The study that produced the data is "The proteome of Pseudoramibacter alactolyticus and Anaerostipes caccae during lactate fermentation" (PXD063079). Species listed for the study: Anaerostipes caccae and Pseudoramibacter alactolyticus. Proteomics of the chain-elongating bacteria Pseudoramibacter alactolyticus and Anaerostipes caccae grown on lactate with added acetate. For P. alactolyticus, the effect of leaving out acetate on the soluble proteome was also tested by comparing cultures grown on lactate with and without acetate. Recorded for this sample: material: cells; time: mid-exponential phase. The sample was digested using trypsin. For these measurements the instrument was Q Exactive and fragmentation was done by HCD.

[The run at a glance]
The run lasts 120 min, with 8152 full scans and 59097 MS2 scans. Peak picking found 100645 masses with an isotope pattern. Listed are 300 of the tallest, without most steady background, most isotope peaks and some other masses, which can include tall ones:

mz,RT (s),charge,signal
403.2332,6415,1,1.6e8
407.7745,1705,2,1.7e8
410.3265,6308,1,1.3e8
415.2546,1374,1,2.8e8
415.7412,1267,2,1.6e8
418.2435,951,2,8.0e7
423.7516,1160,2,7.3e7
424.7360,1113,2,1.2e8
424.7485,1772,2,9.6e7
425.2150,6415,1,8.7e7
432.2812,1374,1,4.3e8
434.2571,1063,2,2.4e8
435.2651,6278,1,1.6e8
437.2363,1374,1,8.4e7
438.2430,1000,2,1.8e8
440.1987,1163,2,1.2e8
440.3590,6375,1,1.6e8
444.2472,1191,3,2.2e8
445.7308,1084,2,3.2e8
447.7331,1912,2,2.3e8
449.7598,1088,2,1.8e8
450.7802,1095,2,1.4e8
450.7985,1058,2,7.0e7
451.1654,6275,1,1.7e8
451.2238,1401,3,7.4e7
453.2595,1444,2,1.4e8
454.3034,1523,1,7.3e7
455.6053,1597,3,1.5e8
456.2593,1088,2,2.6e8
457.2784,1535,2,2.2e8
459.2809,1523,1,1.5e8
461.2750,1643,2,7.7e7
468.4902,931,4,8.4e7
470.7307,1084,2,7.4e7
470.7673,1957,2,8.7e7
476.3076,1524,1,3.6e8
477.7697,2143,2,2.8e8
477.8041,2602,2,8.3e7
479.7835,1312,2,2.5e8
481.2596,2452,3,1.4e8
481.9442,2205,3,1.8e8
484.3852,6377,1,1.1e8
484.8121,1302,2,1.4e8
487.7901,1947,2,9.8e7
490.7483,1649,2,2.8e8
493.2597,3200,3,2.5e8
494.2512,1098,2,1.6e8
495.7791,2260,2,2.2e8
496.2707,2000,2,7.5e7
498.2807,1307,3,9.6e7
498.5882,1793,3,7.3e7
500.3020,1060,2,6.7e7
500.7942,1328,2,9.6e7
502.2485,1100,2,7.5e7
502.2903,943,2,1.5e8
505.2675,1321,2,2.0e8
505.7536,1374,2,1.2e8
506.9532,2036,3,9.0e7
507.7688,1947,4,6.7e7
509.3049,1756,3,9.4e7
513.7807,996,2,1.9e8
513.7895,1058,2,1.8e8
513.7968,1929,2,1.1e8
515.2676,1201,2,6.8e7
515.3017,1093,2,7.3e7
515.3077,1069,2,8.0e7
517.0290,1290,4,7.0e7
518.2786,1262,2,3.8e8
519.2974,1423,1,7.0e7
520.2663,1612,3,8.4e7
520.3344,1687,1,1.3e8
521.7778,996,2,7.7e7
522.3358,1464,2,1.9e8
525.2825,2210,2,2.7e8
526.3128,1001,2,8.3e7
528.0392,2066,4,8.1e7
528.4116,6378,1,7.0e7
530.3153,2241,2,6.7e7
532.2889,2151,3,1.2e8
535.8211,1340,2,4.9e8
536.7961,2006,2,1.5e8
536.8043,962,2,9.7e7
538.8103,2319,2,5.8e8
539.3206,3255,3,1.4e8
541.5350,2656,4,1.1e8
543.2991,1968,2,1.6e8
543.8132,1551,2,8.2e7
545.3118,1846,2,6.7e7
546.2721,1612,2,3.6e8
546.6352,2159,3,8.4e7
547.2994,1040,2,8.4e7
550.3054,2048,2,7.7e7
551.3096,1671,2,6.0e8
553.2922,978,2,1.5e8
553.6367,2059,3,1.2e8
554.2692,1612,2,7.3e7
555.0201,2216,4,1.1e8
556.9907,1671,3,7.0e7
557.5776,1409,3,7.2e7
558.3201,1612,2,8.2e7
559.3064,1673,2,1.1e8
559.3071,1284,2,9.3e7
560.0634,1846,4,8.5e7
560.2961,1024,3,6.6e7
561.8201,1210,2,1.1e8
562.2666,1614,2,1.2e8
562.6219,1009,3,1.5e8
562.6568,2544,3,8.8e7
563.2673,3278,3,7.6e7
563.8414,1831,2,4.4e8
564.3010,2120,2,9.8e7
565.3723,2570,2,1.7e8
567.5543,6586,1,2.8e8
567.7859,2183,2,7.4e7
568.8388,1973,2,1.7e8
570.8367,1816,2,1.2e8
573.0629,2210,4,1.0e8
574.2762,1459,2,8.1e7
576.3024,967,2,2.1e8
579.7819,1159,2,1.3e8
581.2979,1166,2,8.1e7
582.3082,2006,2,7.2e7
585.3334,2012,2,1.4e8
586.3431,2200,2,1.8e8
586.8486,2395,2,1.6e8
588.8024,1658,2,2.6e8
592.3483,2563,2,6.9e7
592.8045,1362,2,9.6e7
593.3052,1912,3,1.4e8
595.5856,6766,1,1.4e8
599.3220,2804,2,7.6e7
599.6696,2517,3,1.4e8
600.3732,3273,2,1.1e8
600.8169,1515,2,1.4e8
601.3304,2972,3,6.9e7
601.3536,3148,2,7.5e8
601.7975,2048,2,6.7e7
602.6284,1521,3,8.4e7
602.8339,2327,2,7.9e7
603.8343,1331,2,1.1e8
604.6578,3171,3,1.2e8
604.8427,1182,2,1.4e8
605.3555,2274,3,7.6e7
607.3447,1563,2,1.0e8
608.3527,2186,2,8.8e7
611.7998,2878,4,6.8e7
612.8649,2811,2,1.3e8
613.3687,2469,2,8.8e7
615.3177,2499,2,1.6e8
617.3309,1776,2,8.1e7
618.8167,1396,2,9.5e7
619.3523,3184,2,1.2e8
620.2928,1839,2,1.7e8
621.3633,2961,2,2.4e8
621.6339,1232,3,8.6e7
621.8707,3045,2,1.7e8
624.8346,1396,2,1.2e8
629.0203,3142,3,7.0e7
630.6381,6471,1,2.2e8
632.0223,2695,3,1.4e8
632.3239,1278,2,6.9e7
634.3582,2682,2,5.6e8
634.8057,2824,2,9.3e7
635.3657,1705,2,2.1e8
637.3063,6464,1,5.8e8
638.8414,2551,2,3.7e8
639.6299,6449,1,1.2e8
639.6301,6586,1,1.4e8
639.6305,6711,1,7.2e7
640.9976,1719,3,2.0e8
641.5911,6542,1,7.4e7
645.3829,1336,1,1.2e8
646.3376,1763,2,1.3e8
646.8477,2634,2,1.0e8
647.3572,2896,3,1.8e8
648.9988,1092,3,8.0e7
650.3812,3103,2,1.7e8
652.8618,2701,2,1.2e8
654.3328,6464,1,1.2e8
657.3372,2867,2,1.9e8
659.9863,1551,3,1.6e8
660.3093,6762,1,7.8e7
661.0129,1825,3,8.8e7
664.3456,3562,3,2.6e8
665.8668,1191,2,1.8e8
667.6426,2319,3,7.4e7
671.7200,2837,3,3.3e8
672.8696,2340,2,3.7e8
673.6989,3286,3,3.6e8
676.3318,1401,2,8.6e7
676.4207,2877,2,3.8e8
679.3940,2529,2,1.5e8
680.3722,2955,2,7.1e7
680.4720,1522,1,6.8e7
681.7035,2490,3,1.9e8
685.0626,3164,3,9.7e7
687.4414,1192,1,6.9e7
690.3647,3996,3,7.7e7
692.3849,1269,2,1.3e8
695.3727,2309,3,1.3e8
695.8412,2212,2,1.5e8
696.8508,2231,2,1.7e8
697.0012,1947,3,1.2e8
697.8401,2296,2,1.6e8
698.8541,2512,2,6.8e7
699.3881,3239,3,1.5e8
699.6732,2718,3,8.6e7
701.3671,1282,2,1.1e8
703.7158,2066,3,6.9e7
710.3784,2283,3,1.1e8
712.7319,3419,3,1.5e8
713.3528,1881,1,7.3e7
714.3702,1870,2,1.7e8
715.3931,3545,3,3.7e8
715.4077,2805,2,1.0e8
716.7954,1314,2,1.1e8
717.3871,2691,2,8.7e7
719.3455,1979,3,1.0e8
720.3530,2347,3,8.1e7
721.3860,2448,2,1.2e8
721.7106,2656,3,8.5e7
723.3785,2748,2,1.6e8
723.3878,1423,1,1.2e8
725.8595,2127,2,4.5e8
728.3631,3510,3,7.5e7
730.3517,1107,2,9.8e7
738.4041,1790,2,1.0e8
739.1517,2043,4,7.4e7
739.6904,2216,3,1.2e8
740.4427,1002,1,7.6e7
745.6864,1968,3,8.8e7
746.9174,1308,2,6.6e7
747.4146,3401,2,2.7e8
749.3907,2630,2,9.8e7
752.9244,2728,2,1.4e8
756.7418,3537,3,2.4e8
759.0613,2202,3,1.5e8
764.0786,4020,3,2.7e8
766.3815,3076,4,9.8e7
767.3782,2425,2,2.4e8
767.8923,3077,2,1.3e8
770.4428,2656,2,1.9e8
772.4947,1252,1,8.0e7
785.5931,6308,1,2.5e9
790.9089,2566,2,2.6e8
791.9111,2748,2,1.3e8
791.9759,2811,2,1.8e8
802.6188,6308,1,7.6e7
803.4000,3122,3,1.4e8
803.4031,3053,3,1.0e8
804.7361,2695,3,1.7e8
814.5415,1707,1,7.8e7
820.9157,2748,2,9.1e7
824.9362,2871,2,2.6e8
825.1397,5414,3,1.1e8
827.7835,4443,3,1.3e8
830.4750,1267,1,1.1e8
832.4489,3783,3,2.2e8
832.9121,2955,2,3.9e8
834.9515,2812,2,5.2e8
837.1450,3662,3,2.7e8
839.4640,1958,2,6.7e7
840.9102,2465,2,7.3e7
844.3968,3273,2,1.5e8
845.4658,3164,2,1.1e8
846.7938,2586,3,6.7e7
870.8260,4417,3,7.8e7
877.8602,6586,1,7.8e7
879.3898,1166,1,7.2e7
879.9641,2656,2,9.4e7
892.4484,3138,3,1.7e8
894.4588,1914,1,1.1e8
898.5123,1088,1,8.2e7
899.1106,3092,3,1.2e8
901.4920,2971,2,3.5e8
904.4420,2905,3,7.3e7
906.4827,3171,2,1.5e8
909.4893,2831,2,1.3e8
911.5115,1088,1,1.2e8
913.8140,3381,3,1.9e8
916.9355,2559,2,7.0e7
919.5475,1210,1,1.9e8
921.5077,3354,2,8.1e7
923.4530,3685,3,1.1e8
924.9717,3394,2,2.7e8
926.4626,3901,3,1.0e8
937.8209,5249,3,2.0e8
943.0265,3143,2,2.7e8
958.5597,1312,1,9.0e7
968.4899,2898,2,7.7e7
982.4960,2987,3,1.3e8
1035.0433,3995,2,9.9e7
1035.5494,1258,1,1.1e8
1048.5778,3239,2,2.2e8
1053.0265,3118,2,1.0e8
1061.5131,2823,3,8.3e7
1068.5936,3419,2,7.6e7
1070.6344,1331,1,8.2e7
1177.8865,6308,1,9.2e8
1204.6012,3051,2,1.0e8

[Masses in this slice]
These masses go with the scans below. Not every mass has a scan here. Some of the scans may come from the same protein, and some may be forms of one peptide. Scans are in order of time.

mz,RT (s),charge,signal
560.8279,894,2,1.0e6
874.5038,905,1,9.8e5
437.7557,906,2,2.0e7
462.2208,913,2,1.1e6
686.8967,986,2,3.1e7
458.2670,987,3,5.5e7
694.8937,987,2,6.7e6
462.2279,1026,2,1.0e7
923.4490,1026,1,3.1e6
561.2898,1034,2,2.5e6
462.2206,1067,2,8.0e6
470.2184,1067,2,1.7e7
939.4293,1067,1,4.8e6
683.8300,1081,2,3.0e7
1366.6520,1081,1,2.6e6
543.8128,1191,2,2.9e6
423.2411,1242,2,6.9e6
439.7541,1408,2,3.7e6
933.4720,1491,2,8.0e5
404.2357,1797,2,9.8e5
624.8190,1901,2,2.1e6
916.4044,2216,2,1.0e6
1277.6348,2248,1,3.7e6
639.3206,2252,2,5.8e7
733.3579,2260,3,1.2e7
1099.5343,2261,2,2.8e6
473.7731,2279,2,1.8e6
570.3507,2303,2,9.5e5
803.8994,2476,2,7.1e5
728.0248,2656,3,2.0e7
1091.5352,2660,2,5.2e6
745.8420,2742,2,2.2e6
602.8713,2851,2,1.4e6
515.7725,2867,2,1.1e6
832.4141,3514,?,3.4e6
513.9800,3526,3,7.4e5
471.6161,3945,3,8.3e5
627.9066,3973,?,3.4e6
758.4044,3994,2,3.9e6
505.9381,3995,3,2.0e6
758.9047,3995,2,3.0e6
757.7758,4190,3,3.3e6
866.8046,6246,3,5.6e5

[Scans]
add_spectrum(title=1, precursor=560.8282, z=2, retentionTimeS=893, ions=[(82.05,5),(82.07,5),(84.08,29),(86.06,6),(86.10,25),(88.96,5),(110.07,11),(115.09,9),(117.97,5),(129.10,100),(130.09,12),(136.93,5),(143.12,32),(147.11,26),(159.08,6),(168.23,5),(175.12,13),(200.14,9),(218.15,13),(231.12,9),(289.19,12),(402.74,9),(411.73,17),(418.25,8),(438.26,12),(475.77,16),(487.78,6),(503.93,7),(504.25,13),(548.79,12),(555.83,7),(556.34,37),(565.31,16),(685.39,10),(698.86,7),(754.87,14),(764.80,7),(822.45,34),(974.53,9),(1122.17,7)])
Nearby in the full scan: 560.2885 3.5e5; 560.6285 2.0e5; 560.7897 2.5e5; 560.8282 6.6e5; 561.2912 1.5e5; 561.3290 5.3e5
Best hit: GLKHEPGIAAK
How sure: 99%
Fragment annotation: 84.08 -> imm K-NH3, 86.10 -> imm L/I, 110.07 -> imm H, 129.10 -> y_1-H2O, 130.09 -> y_1-NH3, 143.12 -> a_2, 147.11 -> y_1, 200.14 -> y_2-H2O, 218.15 -> y_2, 289.19 -> y_3, 411.73 -> y_8++, 418.25 -> b_4-H2O, 475.77 -> y_9++, 487.78 -> b_10++, 556.34 -> y_6, 565.31 -> b_5, 685.39 -> y_7, 822.45 -> y_8

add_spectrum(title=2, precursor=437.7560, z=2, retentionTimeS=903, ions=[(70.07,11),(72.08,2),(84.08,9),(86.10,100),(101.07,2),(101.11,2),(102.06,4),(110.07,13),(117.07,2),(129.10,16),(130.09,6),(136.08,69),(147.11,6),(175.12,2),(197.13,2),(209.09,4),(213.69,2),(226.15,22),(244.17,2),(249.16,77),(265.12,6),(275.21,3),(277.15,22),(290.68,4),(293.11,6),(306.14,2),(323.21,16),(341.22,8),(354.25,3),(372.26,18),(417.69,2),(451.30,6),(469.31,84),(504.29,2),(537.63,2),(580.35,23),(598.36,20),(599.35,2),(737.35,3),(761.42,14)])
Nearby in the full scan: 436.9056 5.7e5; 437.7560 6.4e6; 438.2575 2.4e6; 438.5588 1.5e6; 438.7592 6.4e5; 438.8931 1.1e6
Best hit: LYEPPKK
How sure: 99%
Fragment annotation: 70.07 -> imm P, 84.08 -> imm K-NH3, 86.10 -> imm L/I, 101.11 -> imm K, 102.06 -> imm E, 129.10 -> y_1-H2O, 130.09 -> y_1-NH3, 136.08 -> imm Y, 147.11 -> y_1, 226.15 -> internal-PK, 249.16 -> a_2, 265.12 -> internal-YE-CO, 275.21 -> y_2, 277.15 -> b_2, 290.68 -> y_5-H2O++, 293.11 -> internal-YE, 323.21 -> internal-PPK, 354.25 -> y_3-H2O, 372.26 -> y_3, 451.30 -> y_4-H2O, 469.31 -> y_4, 580.35 -> y_5-H2O, 598.36 -> y_5, 761.42 -> y_6

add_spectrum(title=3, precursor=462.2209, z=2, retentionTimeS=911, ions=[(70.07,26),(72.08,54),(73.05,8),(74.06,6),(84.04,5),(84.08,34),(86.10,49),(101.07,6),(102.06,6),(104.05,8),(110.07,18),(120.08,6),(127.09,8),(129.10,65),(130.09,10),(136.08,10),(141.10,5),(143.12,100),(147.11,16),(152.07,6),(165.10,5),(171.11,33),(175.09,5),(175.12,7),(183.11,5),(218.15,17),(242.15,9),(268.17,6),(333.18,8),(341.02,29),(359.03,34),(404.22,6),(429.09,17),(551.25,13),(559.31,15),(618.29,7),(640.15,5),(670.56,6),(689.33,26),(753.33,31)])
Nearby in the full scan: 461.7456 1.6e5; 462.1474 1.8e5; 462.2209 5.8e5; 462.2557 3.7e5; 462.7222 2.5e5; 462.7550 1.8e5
Best hit: AVAMM[Oxidation]ADAK
How sure: 95%
Fragment annotation: 72.08 -> imm V, 84.08 -> imm K-NH3, 104.05 -> imm M, 129.10 -> y_1-H2O, 130.09 -> y_1-NH3, 143.12 -> a_2, 147.11 -> y_1, 171.11 -> b_2, 218.15 -> y_2, 242.15 -> b_3, 333.18 -> y_3, 404.22 -> y_4, 551.25 -> y_5, 618.29 -> y_6-CH4SO, 689.33 -> y_7-CH4SO, 753.33 -> y_7

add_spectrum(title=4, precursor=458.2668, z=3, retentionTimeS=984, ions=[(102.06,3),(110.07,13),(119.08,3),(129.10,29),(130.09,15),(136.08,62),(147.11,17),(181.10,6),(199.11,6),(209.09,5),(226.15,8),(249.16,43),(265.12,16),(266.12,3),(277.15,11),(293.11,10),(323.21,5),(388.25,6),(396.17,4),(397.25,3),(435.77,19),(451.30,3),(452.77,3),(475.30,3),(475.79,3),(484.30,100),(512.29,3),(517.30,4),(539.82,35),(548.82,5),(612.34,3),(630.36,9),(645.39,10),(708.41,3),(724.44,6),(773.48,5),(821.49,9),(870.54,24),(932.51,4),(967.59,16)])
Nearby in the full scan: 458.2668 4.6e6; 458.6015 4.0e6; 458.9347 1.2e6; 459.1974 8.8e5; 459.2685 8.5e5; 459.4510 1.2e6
Compared with scan 2, this peptide measures about 498.28 Da heavier. Recurring here: scan 2's b_2 and y_1. Moved by the same mass: scan 2's y_2 to 773.48 (y_7 here), y_3 to 870.54 (y_8 here), y_4 to 967.59 (y_9 here).
Best hit: LYEPPKKEAGIK
How sure: 99%
Fragment annotation: 102.06 -> imm E, 129.10 -> y_1-H2O, 130.09 -> y_1-NH3, 136.08 -> imm Y, 147.11 -> y_1, 226.15 -> internal-PK, 249.16 -> a_2, 265.12 -> internal-YE-CO, 277.15 -> b_2, 293.11 -> internal-YE, 323.21 -> internal-PPK, 388.25 -> y_4, 435.77 -> y_8++, 451.30 -> internal-PPKK, 475.30 -> y_9-H2O++, 475.79 -> y_9-H2O++ M+1, 484.30 -> y_9++, 517.30 -> y_5, 539.82 -> y_10-H2O++, 548.82 -> y_10++, 630.36 -> y_11++, 645.39 -> y_6, 773.48 -> y_7, 870.54 -> y_8, 967.59 -> y_9

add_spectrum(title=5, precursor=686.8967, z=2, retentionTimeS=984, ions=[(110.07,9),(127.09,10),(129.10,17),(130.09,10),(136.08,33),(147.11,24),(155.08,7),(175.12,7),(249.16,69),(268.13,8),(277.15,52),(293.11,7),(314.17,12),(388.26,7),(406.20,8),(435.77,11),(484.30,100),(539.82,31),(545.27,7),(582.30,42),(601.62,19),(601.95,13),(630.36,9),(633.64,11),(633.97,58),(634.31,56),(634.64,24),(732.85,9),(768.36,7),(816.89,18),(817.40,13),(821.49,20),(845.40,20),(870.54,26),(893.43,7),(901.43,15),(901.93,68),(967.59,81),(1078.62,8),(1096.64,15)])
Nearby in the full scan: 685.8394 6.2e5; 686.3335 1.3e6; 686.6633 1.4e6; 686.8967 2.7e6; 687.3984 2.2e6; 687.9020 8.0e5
Same neutral mass as scan 4, at another charge and at about the same time. The peaks in common include scan 4's b_2, y_1, y_4, y_8, y_8++, y_9, y_9++ and y_11++.
Best hit: LYEPPKKEAGIK
How sure: 99%
Fragment annotation: 129.10 -> y_1-H2O, 130.09 -> y_1-NH3, 136.08 -> imm Y, 147.11 -> y_1, 249.16 -> a_2, 277.15 -> b_2, 293.11 -> internal-YE, 388.26 -> y_4, 406.20 -> b_3, 435.77 -> y_8++, 484.30 -> y_9++, 539.82 -> y_10-H2O++, 582.30 -> b_5-H2O, 630.36 -> y_11++, 870.54 -> y_8, 967.59 -> y_9, 1078.62 -> y_10-H2O, 1096.64 -> y_10

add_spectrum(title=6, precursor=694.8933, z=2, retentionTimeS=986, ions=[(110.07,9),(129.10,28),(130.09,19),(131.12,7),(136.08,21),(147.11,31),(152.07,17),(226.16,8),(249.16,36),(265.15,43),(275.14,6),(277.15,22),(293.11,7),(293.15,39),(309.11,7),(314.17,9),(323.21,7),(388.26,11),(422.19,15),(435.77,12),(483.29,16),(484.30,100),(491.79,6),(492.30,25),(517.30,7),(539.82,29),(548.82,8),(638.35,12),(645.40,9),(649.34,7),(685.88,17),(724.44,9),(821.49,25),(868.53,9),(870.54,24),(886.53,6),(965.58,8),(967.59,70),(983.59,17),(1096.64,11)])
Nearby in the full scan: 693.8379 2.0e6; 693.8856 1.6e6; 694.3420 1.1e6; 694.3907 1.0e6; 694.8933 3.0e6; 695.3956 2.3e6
Best hit: not identified

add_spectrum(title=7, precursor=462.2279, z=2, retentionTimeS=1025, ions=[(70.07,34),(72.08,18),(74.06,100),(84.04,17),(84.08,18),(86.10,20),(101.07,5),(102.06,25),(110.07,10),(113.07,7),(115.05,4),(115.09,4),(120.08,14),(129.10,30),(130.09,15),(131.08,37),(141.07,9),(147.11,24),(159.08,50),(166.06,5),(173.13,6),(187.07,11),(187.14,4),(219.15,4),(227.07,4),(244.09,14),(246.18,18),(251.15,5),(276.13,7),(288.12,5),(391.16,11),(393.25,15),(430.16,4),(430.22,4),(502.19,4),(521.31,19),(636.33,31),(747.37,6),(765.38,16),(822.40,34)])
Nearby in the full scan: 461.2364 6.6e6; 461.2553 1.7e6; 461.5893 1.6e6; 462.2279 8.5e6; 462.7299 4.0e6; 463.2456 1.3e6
Best hit: TGEDGAFVK
How sure: 99%
Fragment annotation: 72.08 -> imm V, 74.06 -> a_1, 84.04 -> imm E-H2O, 84.08 -> imm K-NH3, 102.06 -> imm E, 120.08 -> imm F, 129.10 -> y_1-H2O, 130.09 -> y_1-NH3, 131.08 -> a_2, 141.07 -> b_2-H2O, 147.11 -> y_1, 159.08 -> b_2, 187.07 -> internal-GE, 244.09 -> internal-DGA, 246.18 -> y_2, 276.13 -> internal-GAF, 288.12 -> b_3, 391.16 -> internal-DGAF, 393.25 -> y_3, 521.31 -> y_5, 636.33 -> y_6, 747.37 -> y_7-H2O, 765.38 -> y_7, 822.40 -> y_8

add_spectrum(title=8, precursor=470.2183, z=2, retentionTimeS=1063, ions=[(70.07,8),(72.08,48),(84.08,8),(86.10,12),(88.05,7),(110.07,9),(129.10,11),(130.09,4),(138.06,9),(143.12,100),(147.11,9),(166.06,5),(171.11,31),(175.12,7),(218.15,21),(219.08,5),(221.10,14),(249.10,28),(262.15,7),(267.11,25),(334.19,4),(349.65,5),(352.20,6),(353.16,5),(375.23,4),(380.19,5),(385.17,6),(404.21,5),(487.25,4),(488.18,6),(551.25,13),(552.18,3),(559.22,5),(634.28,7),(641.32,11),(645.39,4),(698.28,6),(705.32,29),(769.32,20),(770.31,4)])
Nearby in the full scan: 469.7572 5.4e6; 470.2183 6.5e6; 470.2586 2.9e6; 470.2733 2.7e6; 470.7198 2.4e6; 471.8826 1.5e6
Compared with scan 3, the neutral mass is about 15.99 Da heavier. Recurring here: that scan's b_2, y_1, y_2, y_4 and y_5. Moved by the same mass: that scan's y_7 to 769.32.
Best hit: AVAM[Oxidation]M[Oxidation]ADAK
How sure: 99%
Fragment annotation: 72.08 -> imm V, 84.08 -> imm K-NH3, 129.10 -> y_1-H2O, 130.09 -> y_1-NH3, 143.12 -> a_2, 147.11 -> y_1, 171.11 -> b_2, 218.15 -> y_2, 219.08 -> internal-AM[Oxidation], 349.65 -> y_6++, 353.16 -> y_7-CH4SO++, 385.17 -> y_7++, 404.21 -> y_4, 551.25 -> y_5, 634.28 -> y_6-CH4SO, 698.28 -> y_6, 705.32 -> y_7-CH4SO, 769.32 -> y_7

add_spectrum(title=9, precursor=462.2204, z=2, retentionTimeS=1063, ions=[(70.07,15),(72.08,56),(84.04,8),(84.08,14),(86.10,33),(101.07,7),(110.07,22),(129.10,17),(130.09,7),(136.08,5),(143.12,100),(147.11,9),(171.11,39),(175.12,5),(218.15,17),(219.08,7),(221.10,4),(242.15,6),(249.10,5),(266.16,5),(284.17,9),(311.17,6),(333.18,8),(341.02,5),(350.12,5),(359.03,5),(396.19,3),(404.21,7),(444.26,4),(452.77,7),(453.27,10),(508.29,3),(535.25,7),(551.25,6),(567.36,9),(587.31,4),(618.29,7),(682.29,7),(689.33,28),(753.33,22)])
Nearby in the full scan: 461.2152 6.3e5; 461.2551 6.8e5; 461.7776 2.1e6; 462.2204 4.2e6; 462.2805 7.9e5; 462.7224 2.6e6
Same precursor as scan 3, but 3 min later. A modification may sit on another residue here, which would move the fragments between the two sites. Shared peaks include scan 3's b_2, b_3, y_1, y_2, y_3, y_4 and y_7.
Best hit: AVAM[Oxidation]MADAK
How sure: 65%
Competing matches: AVAMM[Oxidation]ADAK 35%
Fragment annotation for the leading candidate: 72.08 -> imm V, 84.08 -> imm K-NH3, 129.10 -> y_1-H2O, 130.09 -> y_1-NH3, 143.12 -> a_2, 147.11 -> y_1, 171.11 -> b_2, 218.15 -> y_2, 219.08 -> internal-AM[Oxidation], 242.15 -> b_3, 333.18 -> y_3, 350.12 -> internal-AM[Oxidation]M, 404.21 -> y_4, 535.25 -> y_5, 618.29 -> y_6-CH4SO, 682.29 -> y_6, 689.33 -> y_7-CH4SO, 753.33 -> y_7

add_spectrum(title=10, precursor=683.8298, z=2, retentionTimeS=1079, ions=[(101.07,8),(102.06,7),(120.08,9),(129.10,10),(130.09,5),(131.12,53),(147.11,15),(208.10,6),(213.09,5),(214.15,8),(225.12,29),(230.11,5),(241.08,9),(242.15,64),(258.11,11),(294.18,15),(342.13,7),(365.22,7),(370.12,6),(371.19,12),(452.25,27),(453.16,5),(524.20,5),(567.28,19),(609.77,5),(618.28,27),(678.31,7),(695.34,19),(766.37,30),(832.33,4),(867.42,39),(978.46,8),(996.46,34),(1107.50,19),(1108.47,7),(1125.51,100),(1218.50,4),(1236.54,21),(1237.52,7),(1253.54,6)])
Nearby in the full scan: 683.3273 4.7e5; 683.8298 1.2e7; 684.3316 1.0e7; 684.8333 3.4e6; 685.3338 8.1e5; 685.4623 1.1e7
Best hit: IQEETAQDSAFK
How sure: 99%
Fragment annotation: 101.07 -> imm Q, 102.06 -> imm E, 120.08 -> imm F, 129.10 -> y_1-H2O, 130.09 -> y_1-NH3, 147.11 -> y_1, 214.15 -> a_2, 225.12 -> b_2-NH3, 230.11 -> internal-QE-CO, 242.15 -> b_2, 258.11 -> internal-QE, 294.18 -> y_2, 365.22 -> y_3, 371.19 -> b_3, 452.25 -> y_4, 567.28 -> y_5, 618.28 -> y_11-H2O++, 678.31 -> y_6-NH3, 695.34 -> y_6, 766.37 -> y_7, 867.42 -> y_8, 978.46 -> y_9-H2O, 996.46 -> y_9, 1107.50 -> y_10-H2O, 1108.47 -> y_10-NH3, 1125.51 -> y_10, 1236.54 -> y_11-NH3

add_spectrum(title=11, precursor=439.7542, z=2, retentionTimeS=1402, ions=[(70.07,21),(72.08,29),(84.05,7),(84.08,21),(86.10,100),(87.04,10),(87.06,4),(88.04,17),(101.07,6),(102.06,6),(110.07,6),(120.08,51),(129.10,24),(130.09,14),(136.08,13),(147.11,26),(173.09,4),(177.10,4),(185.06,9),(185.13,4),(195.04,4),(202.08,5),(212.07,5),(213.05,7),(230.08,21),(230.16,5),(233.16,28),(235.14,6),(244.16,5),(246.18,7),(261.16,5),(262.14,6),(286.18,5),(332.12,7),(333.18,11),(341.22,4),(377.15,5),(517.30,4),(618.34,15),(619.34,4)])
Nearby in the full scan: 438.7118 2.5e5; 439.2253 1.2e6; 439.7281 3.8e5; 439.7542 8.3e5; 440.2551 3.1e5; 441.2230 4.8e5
Best hit: LFTAIADK
How sure: 99%
Fragment annotation: 84.08 -> imm K-NH3, 86.10 -> imm L/I, 88.04 -> imm D, 120.08 -> imm F, 129.10 -> y_1-H2O, 130.09 -> y_1-NH3, 147.11 -> y_1, 173.09 -> internal-TA, 185.13 -> internal-AI, 233.16 -> a_2, 261.16 -> b_2, 262.14 -> y_2, 286.18 -> internal-TAI, 333.18 -> y_3, 517.30 -> y_5, 618.34 -> y_6

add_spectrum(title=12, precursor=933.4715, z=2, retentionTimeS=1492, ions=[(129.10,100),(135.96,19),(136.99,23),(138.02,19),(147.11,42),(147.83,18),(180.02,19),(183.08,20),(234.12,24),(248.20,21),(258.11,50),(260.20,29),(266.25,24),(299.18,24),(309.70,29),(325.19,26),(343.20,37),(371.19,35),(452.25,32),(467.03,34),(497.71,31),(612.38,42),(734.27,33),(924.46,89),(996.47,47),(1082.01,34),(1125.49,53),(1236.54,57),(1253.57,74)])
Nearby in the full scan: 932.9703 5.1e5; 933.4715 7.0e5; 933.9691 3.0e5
Best hit: EAGIKIQEETAQDSAFK isolated at M+1
How sure: 90%
Fragment annotation: 129.10 -> y_1-H2O, 147.11 -> y_1, 183.08 -> b_2-H2O, 258.11 -> b_3, 343.20 -> a_4, 371.19 -> b_4, 452.25 -> y_4, 612.38 -> b_6, 924.46 -> precursor-NH3++, 996.47 -> y_9, 1125.49 -> y_10, 1236.54 -> y_11-NH3, 1253.57 -> y_11

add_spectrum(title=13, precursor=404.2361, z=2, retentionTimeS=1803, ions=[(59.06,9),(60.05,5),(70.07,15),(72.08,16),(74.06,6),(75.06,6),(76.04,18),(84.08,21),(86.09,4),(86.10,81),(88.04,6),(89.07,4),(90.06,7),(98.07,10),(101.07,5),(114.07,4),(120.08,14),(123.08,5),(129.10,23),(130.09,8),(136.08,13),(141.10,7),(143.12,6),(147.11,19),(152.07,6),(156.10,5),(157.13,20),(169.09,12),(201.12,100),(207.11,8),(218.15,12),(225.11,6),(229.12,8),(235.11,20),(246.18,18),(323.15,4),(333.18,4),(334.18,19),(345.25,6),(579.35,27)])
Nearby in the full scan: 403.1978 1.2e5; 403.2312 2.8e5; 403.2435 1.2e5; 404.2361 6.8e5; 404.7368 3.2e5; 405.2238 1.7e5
Best hit: DISFVVK
How sure: 65%
Competing matches: something else 35%
Fragment annotation: 60.05 -> imm S, 72.08 -> imm V, 84.08 -> imm K-NH3, 86.10 -> imm L/I, 88.04 -> a_1, 120.08 -> imm F, 129.10 -> y_1-H2O, 130.09 -> y_1-NH3, 147.11 -> y_1, 201.12 -> a_2, 207.11 -> internal-SF-CO, 229.12 -> b_2, 235.11 -> internal-SF, 246.18 -> y_2, 334.18 -> internal-SFV, 345.25 -> y_3, 579.35 -> y_5

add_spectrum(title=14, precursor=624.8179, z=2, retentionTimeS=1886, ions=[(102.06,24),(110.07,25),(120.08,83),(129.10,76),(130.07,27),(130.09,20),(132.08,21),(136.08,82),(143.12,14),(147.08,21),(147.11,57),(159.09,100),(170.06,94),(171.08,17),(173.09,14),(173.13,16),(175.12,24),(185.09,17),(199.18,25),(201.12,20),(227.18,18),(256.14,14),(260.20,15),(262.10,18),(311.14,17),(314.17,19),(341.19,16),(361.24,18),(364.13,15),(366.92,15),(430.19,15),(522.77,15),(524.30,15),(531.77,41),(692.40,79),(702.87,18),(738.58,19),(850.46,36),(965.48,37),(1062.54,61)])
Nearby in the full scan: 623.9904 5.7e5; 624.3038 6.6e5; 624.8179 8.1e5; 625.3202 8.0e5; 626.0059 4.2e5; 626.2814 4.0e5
Best hit: WPDGTPAYTIK
How sure: 99%
Fragment annotation: 129.10 -> y_1-H2O, 130.09 -> y_1-NH3, 136.08 -> imm Y, 147.11 -> y_1, 159.09 -> imm W, 256.14 -> a_2, 260.20 -> y_2, 361.24 -> y_3, 522.77 -> y_10-H2O++, 524.30 -> y_4, 531.77 -> y_10++, 692.40 -> y_6, 850.46 -> y_8, 965.48 -> y_9, 1062.54 -> y_10

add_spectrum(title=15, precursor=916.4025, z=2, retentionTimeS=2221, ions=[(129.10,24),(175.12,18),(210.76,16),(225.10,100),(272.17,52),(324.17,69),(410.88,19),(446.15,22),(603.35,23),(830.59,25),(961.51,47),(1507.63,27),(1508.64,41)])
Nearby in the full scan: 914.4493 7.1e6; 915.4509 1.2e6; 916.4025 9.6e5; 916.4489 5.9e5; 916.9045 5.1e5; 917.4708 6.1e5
Best hit: SHVWDEWADEDGSIGK isolated at M+1
How sure: 60%
Competing matches: something else 40%
Fragment annotation: 129.10 -> y_1-H2O, 225.10 -> b_2, 324.17 -> b_3, 1507.63 -> y_13, 1508.64 -> y_13 M+1

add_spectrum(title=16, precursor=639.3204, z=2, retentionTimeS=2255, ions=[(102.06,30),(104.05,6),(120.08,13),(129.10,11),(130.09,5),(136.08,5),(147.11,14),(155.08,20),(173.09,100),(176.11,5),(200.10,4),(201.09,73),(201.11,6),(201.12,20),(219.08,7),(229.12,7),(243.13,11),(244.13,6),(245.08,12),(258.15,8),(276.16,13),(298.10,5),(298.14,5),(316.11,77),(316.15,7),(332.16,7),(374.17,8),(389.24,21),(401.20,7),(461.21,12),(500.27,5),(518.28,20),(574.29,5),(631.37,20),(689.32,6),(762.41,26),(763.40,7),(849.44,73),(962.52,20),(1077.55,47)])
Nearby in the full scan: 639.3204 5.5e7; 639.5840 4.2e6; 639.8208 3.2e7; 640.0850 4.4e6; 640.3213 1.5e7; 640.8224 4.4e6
Best hit: AEDLSMLELEK
How sure: 99%
Fragment annotation: 102.06 -> imm E, 104.05 -> imm M, 129.10 -> y_1-H2O, 130.09 -> y_1-NH3, 147.11 -> y_1, 173.09 -> a_2, 201.09 -> b_2, 201.12 -> internal-LS, 219.08 -> internal-SM, 229.12 -> internal-DL, 243.13 -> internal-LE, 245.08 -> internal-ED, 258.15 -> y_2-H2O, 276.16 -> y_2, 298.10 -> b_3-H2O, 298.14 -> internal-DLS-H2O, 316.11 -> b_3, 316.15 -> internal-DLS, 332.16 -> internal-LSM, 374.17 -> internal-MLE, 389.24 -> y_3, 461.21 -> internal-SMLE, 500.27 -> y_4-H2O, 518.28 -> y_4, 631.37 -> y_5, 762.41 -> y_6, 849.44 -> y_7, 962.52 -> y_8, 1077.55 -> y_9

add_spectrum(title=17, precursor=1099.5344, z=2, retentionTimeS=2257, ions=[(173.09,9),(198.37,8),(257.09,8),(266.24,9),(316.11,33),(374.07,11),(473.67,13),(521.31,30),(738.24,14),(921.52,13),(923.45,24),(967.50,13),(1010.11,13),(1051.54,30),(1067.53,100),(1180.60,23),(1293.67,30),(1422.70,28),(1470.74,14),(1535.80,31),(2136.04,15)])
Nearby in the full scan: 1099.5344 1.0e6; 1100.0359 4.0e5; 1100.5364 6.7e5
Best hit: AEDLSM[Oxidation]LELEKTGEDGAFVK
How sure: 90%
Fragment annotation: 173.09 -> a_2, 316.11 -> b_3, 521.31 -> y_5, 923.45 -> y_9, 1051.54 -> y_10, 1067.53 -> precursor-CH4SO++, 1180.60 -> y_11, 1293.67 -> y_12, 1422.70 -> y_13, 1535.80 -> y_14

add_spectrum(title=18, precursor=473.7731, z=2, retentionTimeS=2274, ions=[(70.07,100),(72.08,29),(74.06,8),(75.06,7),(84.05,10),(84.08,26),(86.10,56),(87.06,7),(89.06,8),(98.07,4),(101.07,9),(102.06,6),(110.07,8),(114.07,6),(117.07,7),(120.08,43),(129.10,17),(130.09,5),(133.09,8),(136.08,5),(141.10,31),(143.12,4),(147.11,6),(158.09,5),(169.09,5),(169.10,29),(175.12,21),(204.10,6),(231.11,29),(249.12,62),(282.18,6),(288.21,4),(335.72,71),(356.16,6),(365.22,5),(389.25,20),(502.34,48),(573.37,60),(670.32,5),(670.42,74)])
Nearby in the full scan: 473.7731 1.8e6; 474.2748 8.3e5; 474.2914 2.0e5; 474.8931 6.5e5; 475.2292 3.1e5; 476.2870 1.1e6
Best hit: EFPALTLR
How sure: 99%
Fragment annotation: 70.07 -> imm P, 74.06 -> imm T, 84.05 -> imm E-H2O, 86.10 -> imm L/I, 102.06 -> a_1, 120.08 -> imm F, 141.10 -> internal-PA-CO, 158.09 -> y_1-NH3, 169.10 -> internal-PA, 175.12 -> y_1, 249.12 -> a_2, 282.18 -> internal-PAL, 288.21 -> y_2, 335.72 -> y_6++, 356.16 -> b_3-H2O, 389.25 -> y_3, 502.34 -> y_4, 573.37 -> y_5, 670.42 -> y_6

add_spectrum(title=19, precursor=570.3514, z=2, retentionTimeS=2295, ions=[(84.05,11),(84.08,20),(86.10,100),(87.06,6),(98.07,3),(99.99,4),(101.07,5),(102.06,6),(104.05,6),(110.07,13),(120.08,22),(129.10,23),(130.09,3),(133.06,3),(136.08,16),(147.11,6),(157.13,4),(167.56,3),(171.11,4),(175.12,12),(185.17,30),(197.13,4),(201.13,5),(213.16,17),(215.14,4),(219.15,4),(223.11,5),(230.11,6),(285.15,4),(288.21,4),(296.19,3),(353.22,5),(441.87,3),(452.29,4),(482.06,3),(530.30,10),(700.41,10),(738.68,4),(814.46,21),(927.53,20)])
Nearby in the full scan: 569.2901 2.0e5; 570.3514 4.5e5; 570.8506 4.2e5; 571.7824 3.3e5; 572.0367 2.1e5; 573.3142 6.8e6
Best hit: LVLNGILNQR
How sure: 80%
Competing matches: something else 20%
Fragment annotation: 84.05 -> imm Q-NH3, 86.10 -> imm L/I, 87.06 -> imm N, 101.07 -> imm Q, 171.11 -> internal-GI, 175.12 -> y_1, 185.17 -> a_2, 213.16 -> b_2, 285.15 -> internal-LNG, 530.30 -> y_4, 700.41 -> y_6, 814.46 -> y_7, 927.53 -> y_8

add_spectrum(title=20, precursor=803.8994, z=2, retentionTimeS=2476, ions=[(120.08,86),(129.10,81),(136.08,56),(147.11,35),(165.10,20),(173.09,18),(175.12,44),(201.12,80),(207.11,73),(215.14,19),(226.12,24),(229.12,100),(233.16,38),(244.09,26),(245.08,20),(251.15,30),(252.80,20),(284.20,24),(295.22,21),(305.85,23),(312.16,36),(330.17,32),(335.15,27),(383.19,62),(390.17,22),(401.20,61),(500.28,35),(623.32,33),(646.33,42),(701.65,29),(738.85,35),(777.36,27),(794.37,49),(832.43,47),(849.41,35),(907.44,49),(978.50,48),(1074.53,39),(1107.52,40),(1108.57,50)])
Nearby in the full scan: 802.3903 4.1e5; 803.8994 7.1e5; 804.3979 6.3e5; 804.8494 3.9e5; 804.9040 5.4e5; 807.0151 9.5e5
Best hit: VETAVEALKEQFQD
How sure: 90%
Fragment annotation: 120.08 -> imm F, 173.09 -> internal-TA, 201.12 -> a_2, 229.12 -> b_2, 244.09 -> y_2-H2O, 245.08 -> y_2-NH3, 312.16 -> b_3-H2O, 330.17 -> b_3, 383.19 -> b_4-H2O, 401.20 -> b_4, 500.28 -> b_5, 794.37 -> y_6, 907.44 -> y_7, 978.50 -> y_8, 1107.52 -> y_9

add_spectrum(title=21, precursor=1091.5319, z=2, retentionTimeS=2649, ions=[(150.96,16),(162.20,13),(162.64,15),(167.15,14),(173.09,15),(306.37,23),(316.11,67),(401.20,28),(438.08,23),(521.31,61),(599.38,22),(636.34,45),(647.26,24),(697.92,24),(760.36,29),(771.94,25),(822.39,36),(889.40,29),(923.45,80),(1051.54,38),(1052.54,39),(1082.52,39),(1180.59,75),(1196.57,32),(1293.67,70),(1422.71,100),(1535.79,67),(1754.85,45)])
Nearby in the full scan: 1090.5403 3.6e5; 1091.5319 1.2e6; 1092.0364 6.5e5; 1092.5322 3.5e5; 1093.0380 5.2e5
Against scan 17, this peptide measures about 16.01 Da lighter. The peaks in common include that scan's b_3, y_5, y_9, y_10, y_11, y_12, y_13 and y_14.
Best hit: AEDLSMLELEKTGEDGAFVK
How sure: 99%
Fragment annotation: 173.09 -> a_2, 316.11 -> b_3, 521.31 -> y_5, 636.34 -> y_6, 760.36 -> b_7, 822.39 -> y_8, 889.40 -> b_8, 923.45 -> y_9, 1051.54 -> y_10, 1052.54 -> y_10 M+1, 1082.52 -> precursor-H2O++, 1180.59 -> y_11, 1293.67 -> y_12, 1422.71 -> y_13, 1535.79 -> y_14

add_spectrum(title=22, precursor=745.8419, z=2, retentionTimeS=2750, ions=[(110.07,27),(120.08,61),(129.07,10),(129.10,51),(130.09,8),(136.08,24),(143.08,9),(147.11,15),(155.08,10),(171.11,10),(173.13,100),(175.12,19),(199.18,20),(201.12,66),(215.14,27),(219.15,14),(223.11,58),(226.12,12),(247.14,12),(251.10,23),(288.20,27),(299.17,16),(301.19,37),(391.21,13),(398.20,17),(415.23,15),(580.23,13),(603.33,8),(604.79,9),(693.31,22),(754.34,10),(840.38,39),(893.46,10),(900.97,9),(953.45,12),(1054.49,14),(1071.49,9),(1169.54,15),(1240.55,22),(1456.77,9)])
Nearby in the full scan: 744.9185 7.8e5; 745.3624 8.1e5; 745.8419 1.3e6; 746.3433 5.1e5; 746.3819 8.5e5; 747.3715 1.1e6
Best hit: SYADTLFINMC[Carbamidomethyl]R
How sure: 99%
Fragment annotation: 120.08 -> imm F, 136.08 -> imm Y, 175.12 -> y_1, 223.11 -> a_2, 251.10 -> b_2, 580.23 -> y_4, 693.31 -> y_5, 840.38 -> y_6, 953.45 -> y_7, 1054.49 -> y_8, 1169.54 -> y_9, 1240.55 -> y_10

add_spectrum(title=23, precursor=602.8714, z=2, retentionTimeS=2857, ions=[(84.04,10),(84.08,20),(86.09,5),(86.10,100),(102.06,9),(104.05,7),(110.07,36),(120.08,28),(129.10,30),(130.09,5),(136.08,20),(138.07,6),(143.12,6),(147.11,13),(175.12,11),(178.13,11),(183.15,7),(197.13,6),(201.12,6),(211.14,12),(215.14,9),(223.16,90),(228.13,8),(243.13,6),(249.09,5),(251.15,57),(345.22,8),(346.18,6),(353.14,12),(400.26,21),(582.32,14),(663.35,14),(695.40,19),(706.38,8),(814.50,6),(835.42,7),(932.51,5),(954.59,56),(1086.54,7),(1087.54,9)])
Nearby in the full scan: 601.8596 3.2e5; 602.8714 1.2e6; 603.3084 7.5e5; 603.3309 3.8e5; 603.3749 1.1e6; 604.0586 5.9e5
Best hit: HIPIIEELIK
How sure: 40%
Competing matches: something else 60%
Fragment annotation: 84.04 -> imm E-H2O, 84.08 -> imm K-NH3, 86.10 -> imm L/I, 102.06 -> imm E, 110.07 -> imm H, 129.10 -> y_1-H2O, 130.09 -> y_1-NH3, 147.11 -> y_1, 183.15 -> internal-IP-CO, 211.14 -> internal-IP, 215.14 -> internal-IE-CO, 223.16 -> a_2, 243.13 -> internal-IE, 251.15 -> b_2, 582.32 -> internal-PIIEE, 695.40 -> internal-PIIEEL, 954.59 -> y_8

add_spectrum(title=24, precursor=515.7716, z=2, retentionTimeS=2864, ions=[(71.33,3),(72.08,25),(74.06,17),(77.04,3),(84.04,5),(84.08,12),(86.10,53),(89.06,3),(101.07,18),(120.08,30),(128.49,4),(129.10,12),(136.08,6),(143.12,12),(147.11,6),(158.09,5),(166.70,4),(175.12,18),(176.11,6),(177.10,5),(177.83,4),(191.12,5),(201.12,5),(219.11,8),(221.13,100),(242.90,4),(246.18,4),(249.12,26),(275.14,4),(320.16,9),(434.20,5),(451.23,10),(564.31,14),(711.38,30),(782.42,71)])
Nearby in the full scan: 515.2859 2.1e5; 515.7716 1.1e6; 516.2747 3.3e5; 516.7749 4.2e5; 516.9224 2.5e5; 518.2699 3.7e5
Best hit: TFAFIFER
How sure: 99%
Fragment annotation: 74.06 -> a_1, 84.04 -> imm E-H2O, 86.10 -> imm L/I, 120.08 -> imm F, 158.09 -> y_1-NH3, 175.12 -> y_1, 191.12 -> internal-FA-CO, 219.11 -> internal-FA, 221.13 -> a_2, 249.12 -> b_2, 320.16 -> b_3, 434.20 -> y_3-NH3, 451.23 -> y_3, 564.31 -> y_4, 711.38 -> y_5, 782.42 -> y_6

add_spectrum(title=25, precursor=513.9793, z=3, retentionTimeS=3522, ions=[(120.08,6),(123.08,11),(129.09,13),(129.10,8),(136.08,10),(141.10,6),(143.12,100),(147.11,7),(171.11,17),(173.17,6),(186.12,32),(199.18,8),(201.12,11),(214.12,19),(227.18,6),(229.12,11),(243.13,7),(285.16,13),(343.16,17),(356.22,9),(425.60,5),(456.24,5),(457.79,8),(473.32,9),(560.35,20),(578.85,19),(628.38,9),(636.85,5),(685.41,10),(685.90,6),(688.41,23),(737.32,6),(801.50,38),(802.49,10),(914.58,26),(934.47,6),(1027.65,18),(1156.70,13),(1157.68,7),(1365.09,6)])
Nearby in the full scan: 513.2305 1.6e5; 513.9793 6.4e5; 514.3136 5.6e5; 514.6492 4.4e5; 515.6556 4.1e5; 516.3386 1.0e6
Best hit: GINVELILQSIGRK
How sure: 99%
Fragment annotation: 129.10 -> y_1-H2O, 143.12 -> a_2, 147.11 -> y_1, 171.11 -> b_2, 186.12 -> internal-NV-CO, 199.18 -> internal-LI-CO, 201.12 -> internal-SI, 214.12 -> internal-NV, 227.18 -> internal-LI, 229.12 -> internal-VE, 243.13 -> internal-EL, 285.16 -> b_3, 343.16 -> internal-NVE, 356.22 -> internal-ELI, 456.24 -> internal-INVE, 457.79 -> y_8++, 473.32 -> y_4, 560.35 -> y_5, 578.85 -> y_10++, 628.38 -> y_11++, 685.41 -> y_12++, 688.41 -> y_6, 801.50 -> y_7, 914.58 -> y_8, 1027.65 -> y_9, 1156.70 -> y_10

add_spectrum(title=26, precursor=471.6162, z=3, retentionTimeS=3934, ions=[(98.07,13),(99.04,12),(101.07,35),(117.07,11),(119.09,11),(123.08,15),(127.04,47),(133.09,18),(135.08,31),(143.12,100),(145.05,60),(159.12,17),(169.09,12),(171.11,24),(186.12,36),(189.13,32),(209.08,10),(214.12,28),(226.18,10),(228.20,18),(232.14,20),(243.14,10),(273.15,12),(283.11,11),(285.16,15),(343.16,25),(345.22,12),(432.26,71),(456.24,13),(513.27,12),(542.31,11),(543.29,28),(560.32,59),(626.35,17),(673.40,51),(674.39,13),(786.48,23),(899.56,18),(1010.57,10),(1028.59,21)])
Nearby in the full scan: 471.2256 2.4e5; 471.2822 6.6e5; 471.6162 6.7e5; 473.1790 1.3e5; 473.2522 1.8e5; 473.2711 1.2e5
Best hit: GINVELILQSIGR isolated at M+1
How sure: 99%
Fragment annotation: 101.07 -> imm Q, 143.12 -> a_2, 171.11 -> b_2, 186.12 -> internal-NV-CO, 214.12 -> internal-NV, 232.14 -> y_2, 243.14 -> internal-EL, 285.16 -> b_3, 343.16 -> internal-NVE, 345.22 -> y_3, 432.26 -> y_4, 456.24 -> internal-INVE, 513.27 -> b_5, 542.31 -> y_5-H2O, 543.29 -> y_5-NH3, 560.32 -> y_5, 626.35 -> b_6, 673.40 -> y_6, 786.48 -> y_7, 899.56 -> y_8, 1028.59 -> y_9

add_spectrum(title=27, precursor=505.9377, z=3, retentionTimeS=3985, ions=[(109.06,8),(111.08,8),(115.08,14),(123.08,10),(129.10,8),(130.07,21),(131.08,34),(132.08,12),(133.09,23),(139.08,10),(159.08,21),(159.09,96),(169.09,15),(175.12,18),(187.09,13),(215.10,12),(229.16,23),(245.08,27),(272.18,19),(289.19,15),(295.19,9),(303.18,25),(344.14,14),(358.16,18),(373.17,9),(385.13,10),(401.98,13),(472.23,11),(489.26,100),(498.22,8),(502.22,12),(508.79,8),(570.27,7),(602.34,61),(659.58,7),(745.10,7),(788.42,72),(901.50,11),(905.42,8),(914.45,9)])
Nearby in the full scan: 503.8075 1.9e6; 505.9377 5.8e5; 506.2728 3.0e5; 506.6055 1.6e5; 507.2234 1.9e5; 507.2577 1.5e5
Best hit: SAVDELLWIWQR
How sure: 99%
Fragment annotation: 131.08 -> a_2, 159.08 -> b_2, 159.09 -> imm W, 175.12 -> y_1, 215.10 -> internal-VD, 245.08 -> internal-DE, 303.18 -> y_2, 344.14 -> internal-VDE, 358.16 -> internal-DEL, 373.17 -> b_4, 472.23 -> y_3-NH3, 489.26 -> y_3, 502.22 -> b_5, 602.34 -> y_4, 788.42 -> y_5, 901.50 -> y_6, 914.45 -> b_8

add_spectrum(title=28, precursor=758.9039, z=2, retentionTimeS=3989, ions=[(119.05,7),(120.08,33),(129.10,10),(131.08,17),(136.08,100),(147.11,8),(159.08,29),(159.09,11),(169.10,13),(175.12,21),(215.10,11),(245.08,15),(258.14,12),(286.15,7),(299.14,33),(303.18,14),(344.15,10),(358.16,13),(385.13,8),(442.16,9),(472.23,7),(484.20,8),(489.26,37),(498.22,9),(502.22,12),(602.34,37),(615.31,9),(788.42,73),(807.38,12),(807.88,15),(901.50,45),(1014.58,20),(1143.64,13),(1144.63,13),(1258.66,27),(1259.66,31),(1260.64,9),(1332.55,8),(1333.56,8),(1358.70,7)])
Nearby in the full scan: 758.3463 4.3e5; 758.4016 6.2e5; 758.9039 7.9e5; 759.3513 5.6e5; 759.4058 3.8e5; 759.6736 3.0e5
Best hit: SAVDELLWIWQR isolated at M+1
How sure: 99%
Fragment annotation: 131.08 -> a_2, 159.08 -> b_2, 159.09 -> imm W, 175.12 -> y_1, 215.10 -> internal-VD, 245.08 -> internal-DE, 258.14 -> b_3, 286.15 -> y_2-NH3, 303.18 -> y_2, 344.15 -> internal-VDE, 358.16 -> internal-DEL, 472.23 -> y_3-NH3, 484.20 -> b_5-H2O, 489.26 -> y_3, 502.22 -> b_5, 602.34 -> y_4, 788.42 -> y_5, 901.50 -> y_6, 1014.58 -> y_7, 1143.64 -> y_8, 1144.63 -> y_8 M+1, 1258.66 -> y_9, 1259.66 -> y_9 M+1

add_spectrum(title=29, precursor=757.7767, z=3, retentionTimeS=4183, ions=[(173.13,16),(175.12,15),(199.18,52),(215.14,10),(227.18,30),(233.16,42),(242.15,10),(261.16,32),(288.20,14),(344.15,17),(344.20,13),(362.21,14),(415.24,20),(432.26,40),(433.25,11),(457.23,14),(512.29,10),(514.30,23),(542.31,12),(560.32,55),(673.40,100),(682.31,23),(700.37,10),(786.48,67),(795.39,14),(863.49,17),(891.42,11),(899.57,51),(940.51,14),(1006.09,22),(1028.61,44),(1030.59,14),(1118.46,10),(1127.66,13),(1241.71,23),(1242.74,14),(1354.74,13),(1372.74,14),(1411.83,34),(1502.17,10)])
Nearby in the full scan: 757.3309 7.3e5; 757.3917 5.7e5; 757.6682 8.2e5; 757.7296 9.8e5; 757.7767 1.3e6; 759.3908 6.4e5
Best hit: LFTAIADKGINVELILQSIGR
How sure: 99%
Fragment annotation: 175.12 -> y_1, 199.18 -> internal-LI-CO, 227.18 -> internal-LI, 233.16 -> a_2, 242.15 -> internal-LQ, 261.16 -> b_2, 344.20 -> b_3-H2O, 362.21 -> b_3, 415.24 -> b_4-H2O, 432.26 -> y_4, 433.25 -> b_4, 542.31 -> y_5-H2O, 560.32 -> y_5, 673.40 -> y_6, 786.48 -> y_7, 863.49 -> y_16++, 899.57 -> y_8, 1006.09 -> y_19++, 1028.61 -> y_9, 1030.59 -> b_10, 1241.71 -> y_11, 1354.74 -> b_13-H2O, 1372.74 -> b_13, 1411.83 -> y_13

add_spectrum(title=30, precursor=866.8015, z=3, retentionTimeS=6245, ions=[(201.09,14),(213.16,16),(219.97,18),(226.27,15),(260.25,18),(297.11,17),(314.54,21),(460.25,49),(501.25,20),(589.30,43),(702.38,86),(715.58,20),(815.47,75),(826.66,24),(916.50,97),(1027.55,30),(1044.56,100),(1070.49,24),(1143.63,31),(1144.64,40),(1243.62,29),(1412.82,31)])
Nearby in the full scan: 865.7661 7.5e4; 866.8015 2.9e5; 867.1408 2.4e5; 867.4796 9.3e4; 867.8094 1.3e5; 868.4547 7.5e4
Best hit: EALSQITDQTVGVLVQTLIEGLDR
How sure: 90%
Fragment annotation: 201.09 -> b_2, 213.16 -> internal-VL, 460.25 -> y_4, 589.30 -> y_5, 702.38 -> y_6, 815.47 -> y_7, 916.50 -> y_8, 1027.55 -> y_9-NH3, 1044.56 -> y_9, 1070.49 -> b_10-NH3, 1143.63 -> y_10, 1144.64 -> y_10 M+1, 1243.62 -> b_12, 1412.82 -> y_13

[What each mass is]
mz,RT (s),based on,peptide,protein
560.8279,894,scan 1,GLKHEPGIAAK,aspartate kinase (B0MCR4)
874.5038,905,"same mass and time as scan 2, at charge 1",LYEPPKK,etfB
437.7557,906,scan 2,LYEPPKK,etfB
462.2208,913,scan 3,AVAMM[Oxidation]ADAK,etfB
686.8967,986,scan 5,LYEPPKKEAGIK,etfB
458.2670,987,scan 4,LYEPPKKEAGIK,etfB
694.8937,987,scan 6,no label,-
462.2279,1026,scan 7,TGEDGAFVK,etfB
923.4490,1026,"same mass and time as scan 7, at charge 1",TGEDGAFVK,etfB
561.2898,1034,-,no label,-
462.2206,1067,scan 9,AVAM[Oxidation]MADAK (site uncertain),etfB
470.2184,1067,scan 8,AVAM[Oxidation]M[Oxidation]ADAK,etfB
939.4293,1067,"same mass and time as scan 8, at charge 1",AVAM[Oxidation]M[Oxidation]ADAK,etfB
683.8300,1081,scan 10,IQEETAQDSAFK,etfB
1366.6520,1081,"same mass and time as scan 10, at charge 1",IQEETAQDSAFK,etfB
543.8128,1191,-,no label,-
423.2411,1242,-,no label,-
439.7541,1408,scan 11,LFTAIADK,aspartate kinase (B0MCR4)
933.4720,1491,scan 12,EAGIKIQEETAQDSAFK isolated at M+1,etfB
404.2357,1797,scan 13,DISFVVK (uncertain),"aspartate kinase (B0MCR4), if the peptide is right"
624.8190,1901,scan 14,WPDGTPAYTIK,thyA
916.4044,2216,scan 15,SHVWDEWADEDGSIGK isolated at M+1 (uncertain),"thyA, if the peptide is right"
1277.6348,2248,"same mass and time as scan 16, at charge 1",AEDLSMLELEK,etfB
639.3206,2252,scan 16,AEDLSMLELEK,etfB
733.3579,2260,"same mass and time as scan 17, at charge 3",AEDLSM[Oxidation]LELEKTGEDGAFVK,etfB
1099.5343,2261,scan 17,AEDLSM[Oxidation]LELEKTGEDGAFVK,etfB
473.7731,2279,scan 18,EFPALTLR,thyA
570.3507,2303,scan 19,LVLNGILNQR (uncertain),"thyA, if the peptide is right"
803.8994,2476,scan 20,VETAVEALKEQFQD,aspartate kinase (B0MCR4)
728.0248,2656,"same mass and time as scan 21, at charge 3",AEDLSMLELEKTGEDGAFVK,etfB
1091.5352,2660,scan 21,AEDLSMLELEKTGEDGAFVK,etfB
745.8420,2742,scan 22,SYADTLFINMC[Carbamidomethyl]R,thyA
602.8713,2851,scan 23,HIPIIEELIK (only a guess),"thyA, if the peptide is right"
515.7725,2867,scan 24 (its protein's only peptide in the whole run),TFAFIFER,MmcQ/YjbR family DNA-binding protein (B0MFD0) (rests on one peptide)
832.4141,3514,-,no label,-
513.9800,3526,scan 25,GINVELILQSIGRK,aspartate kinase (B0MCR4)
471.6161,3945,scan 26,GINVELILQSIGR isolated at M+1,aspartate kinase (B0MCR4)
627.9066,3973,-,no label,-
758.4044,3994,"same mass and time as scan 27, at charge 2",SAVDELLWIWQR,thyA
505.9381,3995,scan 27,SAVDELLWIWQR,thyA
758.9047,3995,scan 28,SAVDELLWIWQR isolated at M+1,thyA
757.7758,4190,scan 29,LFTAIADKGINVELILQSIGR,aspartate kinase (B0MCR4)
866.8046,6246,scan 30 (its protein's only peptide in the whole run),EALSQITDQTVGVLVQTLIEGLDR,UvrABC system protein A (B0MC79) (rests on one peptide)

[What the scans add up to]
- Scans 1, 11, 20, 25, 26 and 29: 6 peptides of aspartate kinase (ANACAC_01356, B0MCR4, Anaerostipes caccae). These scans cover residues 22-54 and 143-156 of its 156 residues. Scan 13 may belong here too.
- Scans 2, 3, 4, 5, 7, 8, 9, 10, 12, 16, 17 and 21: 8 peptides of Electron transfer flavoprotein small subunit (etfB, B0MCQ5, Anaerostipes caccae). These scans cover residues 210-229 and 233-265 of its 267 residues.
- Scans 14, 18, 22, 27 and 28: 4 peptides of Thymidylate synthase (thyA, B0M929, Anaerostipes caccae). These scans cover residues 2-13, 31-41, 54-61 and 67-78 of its 282 residues. Scans 15, 19 and 23 may belong here too.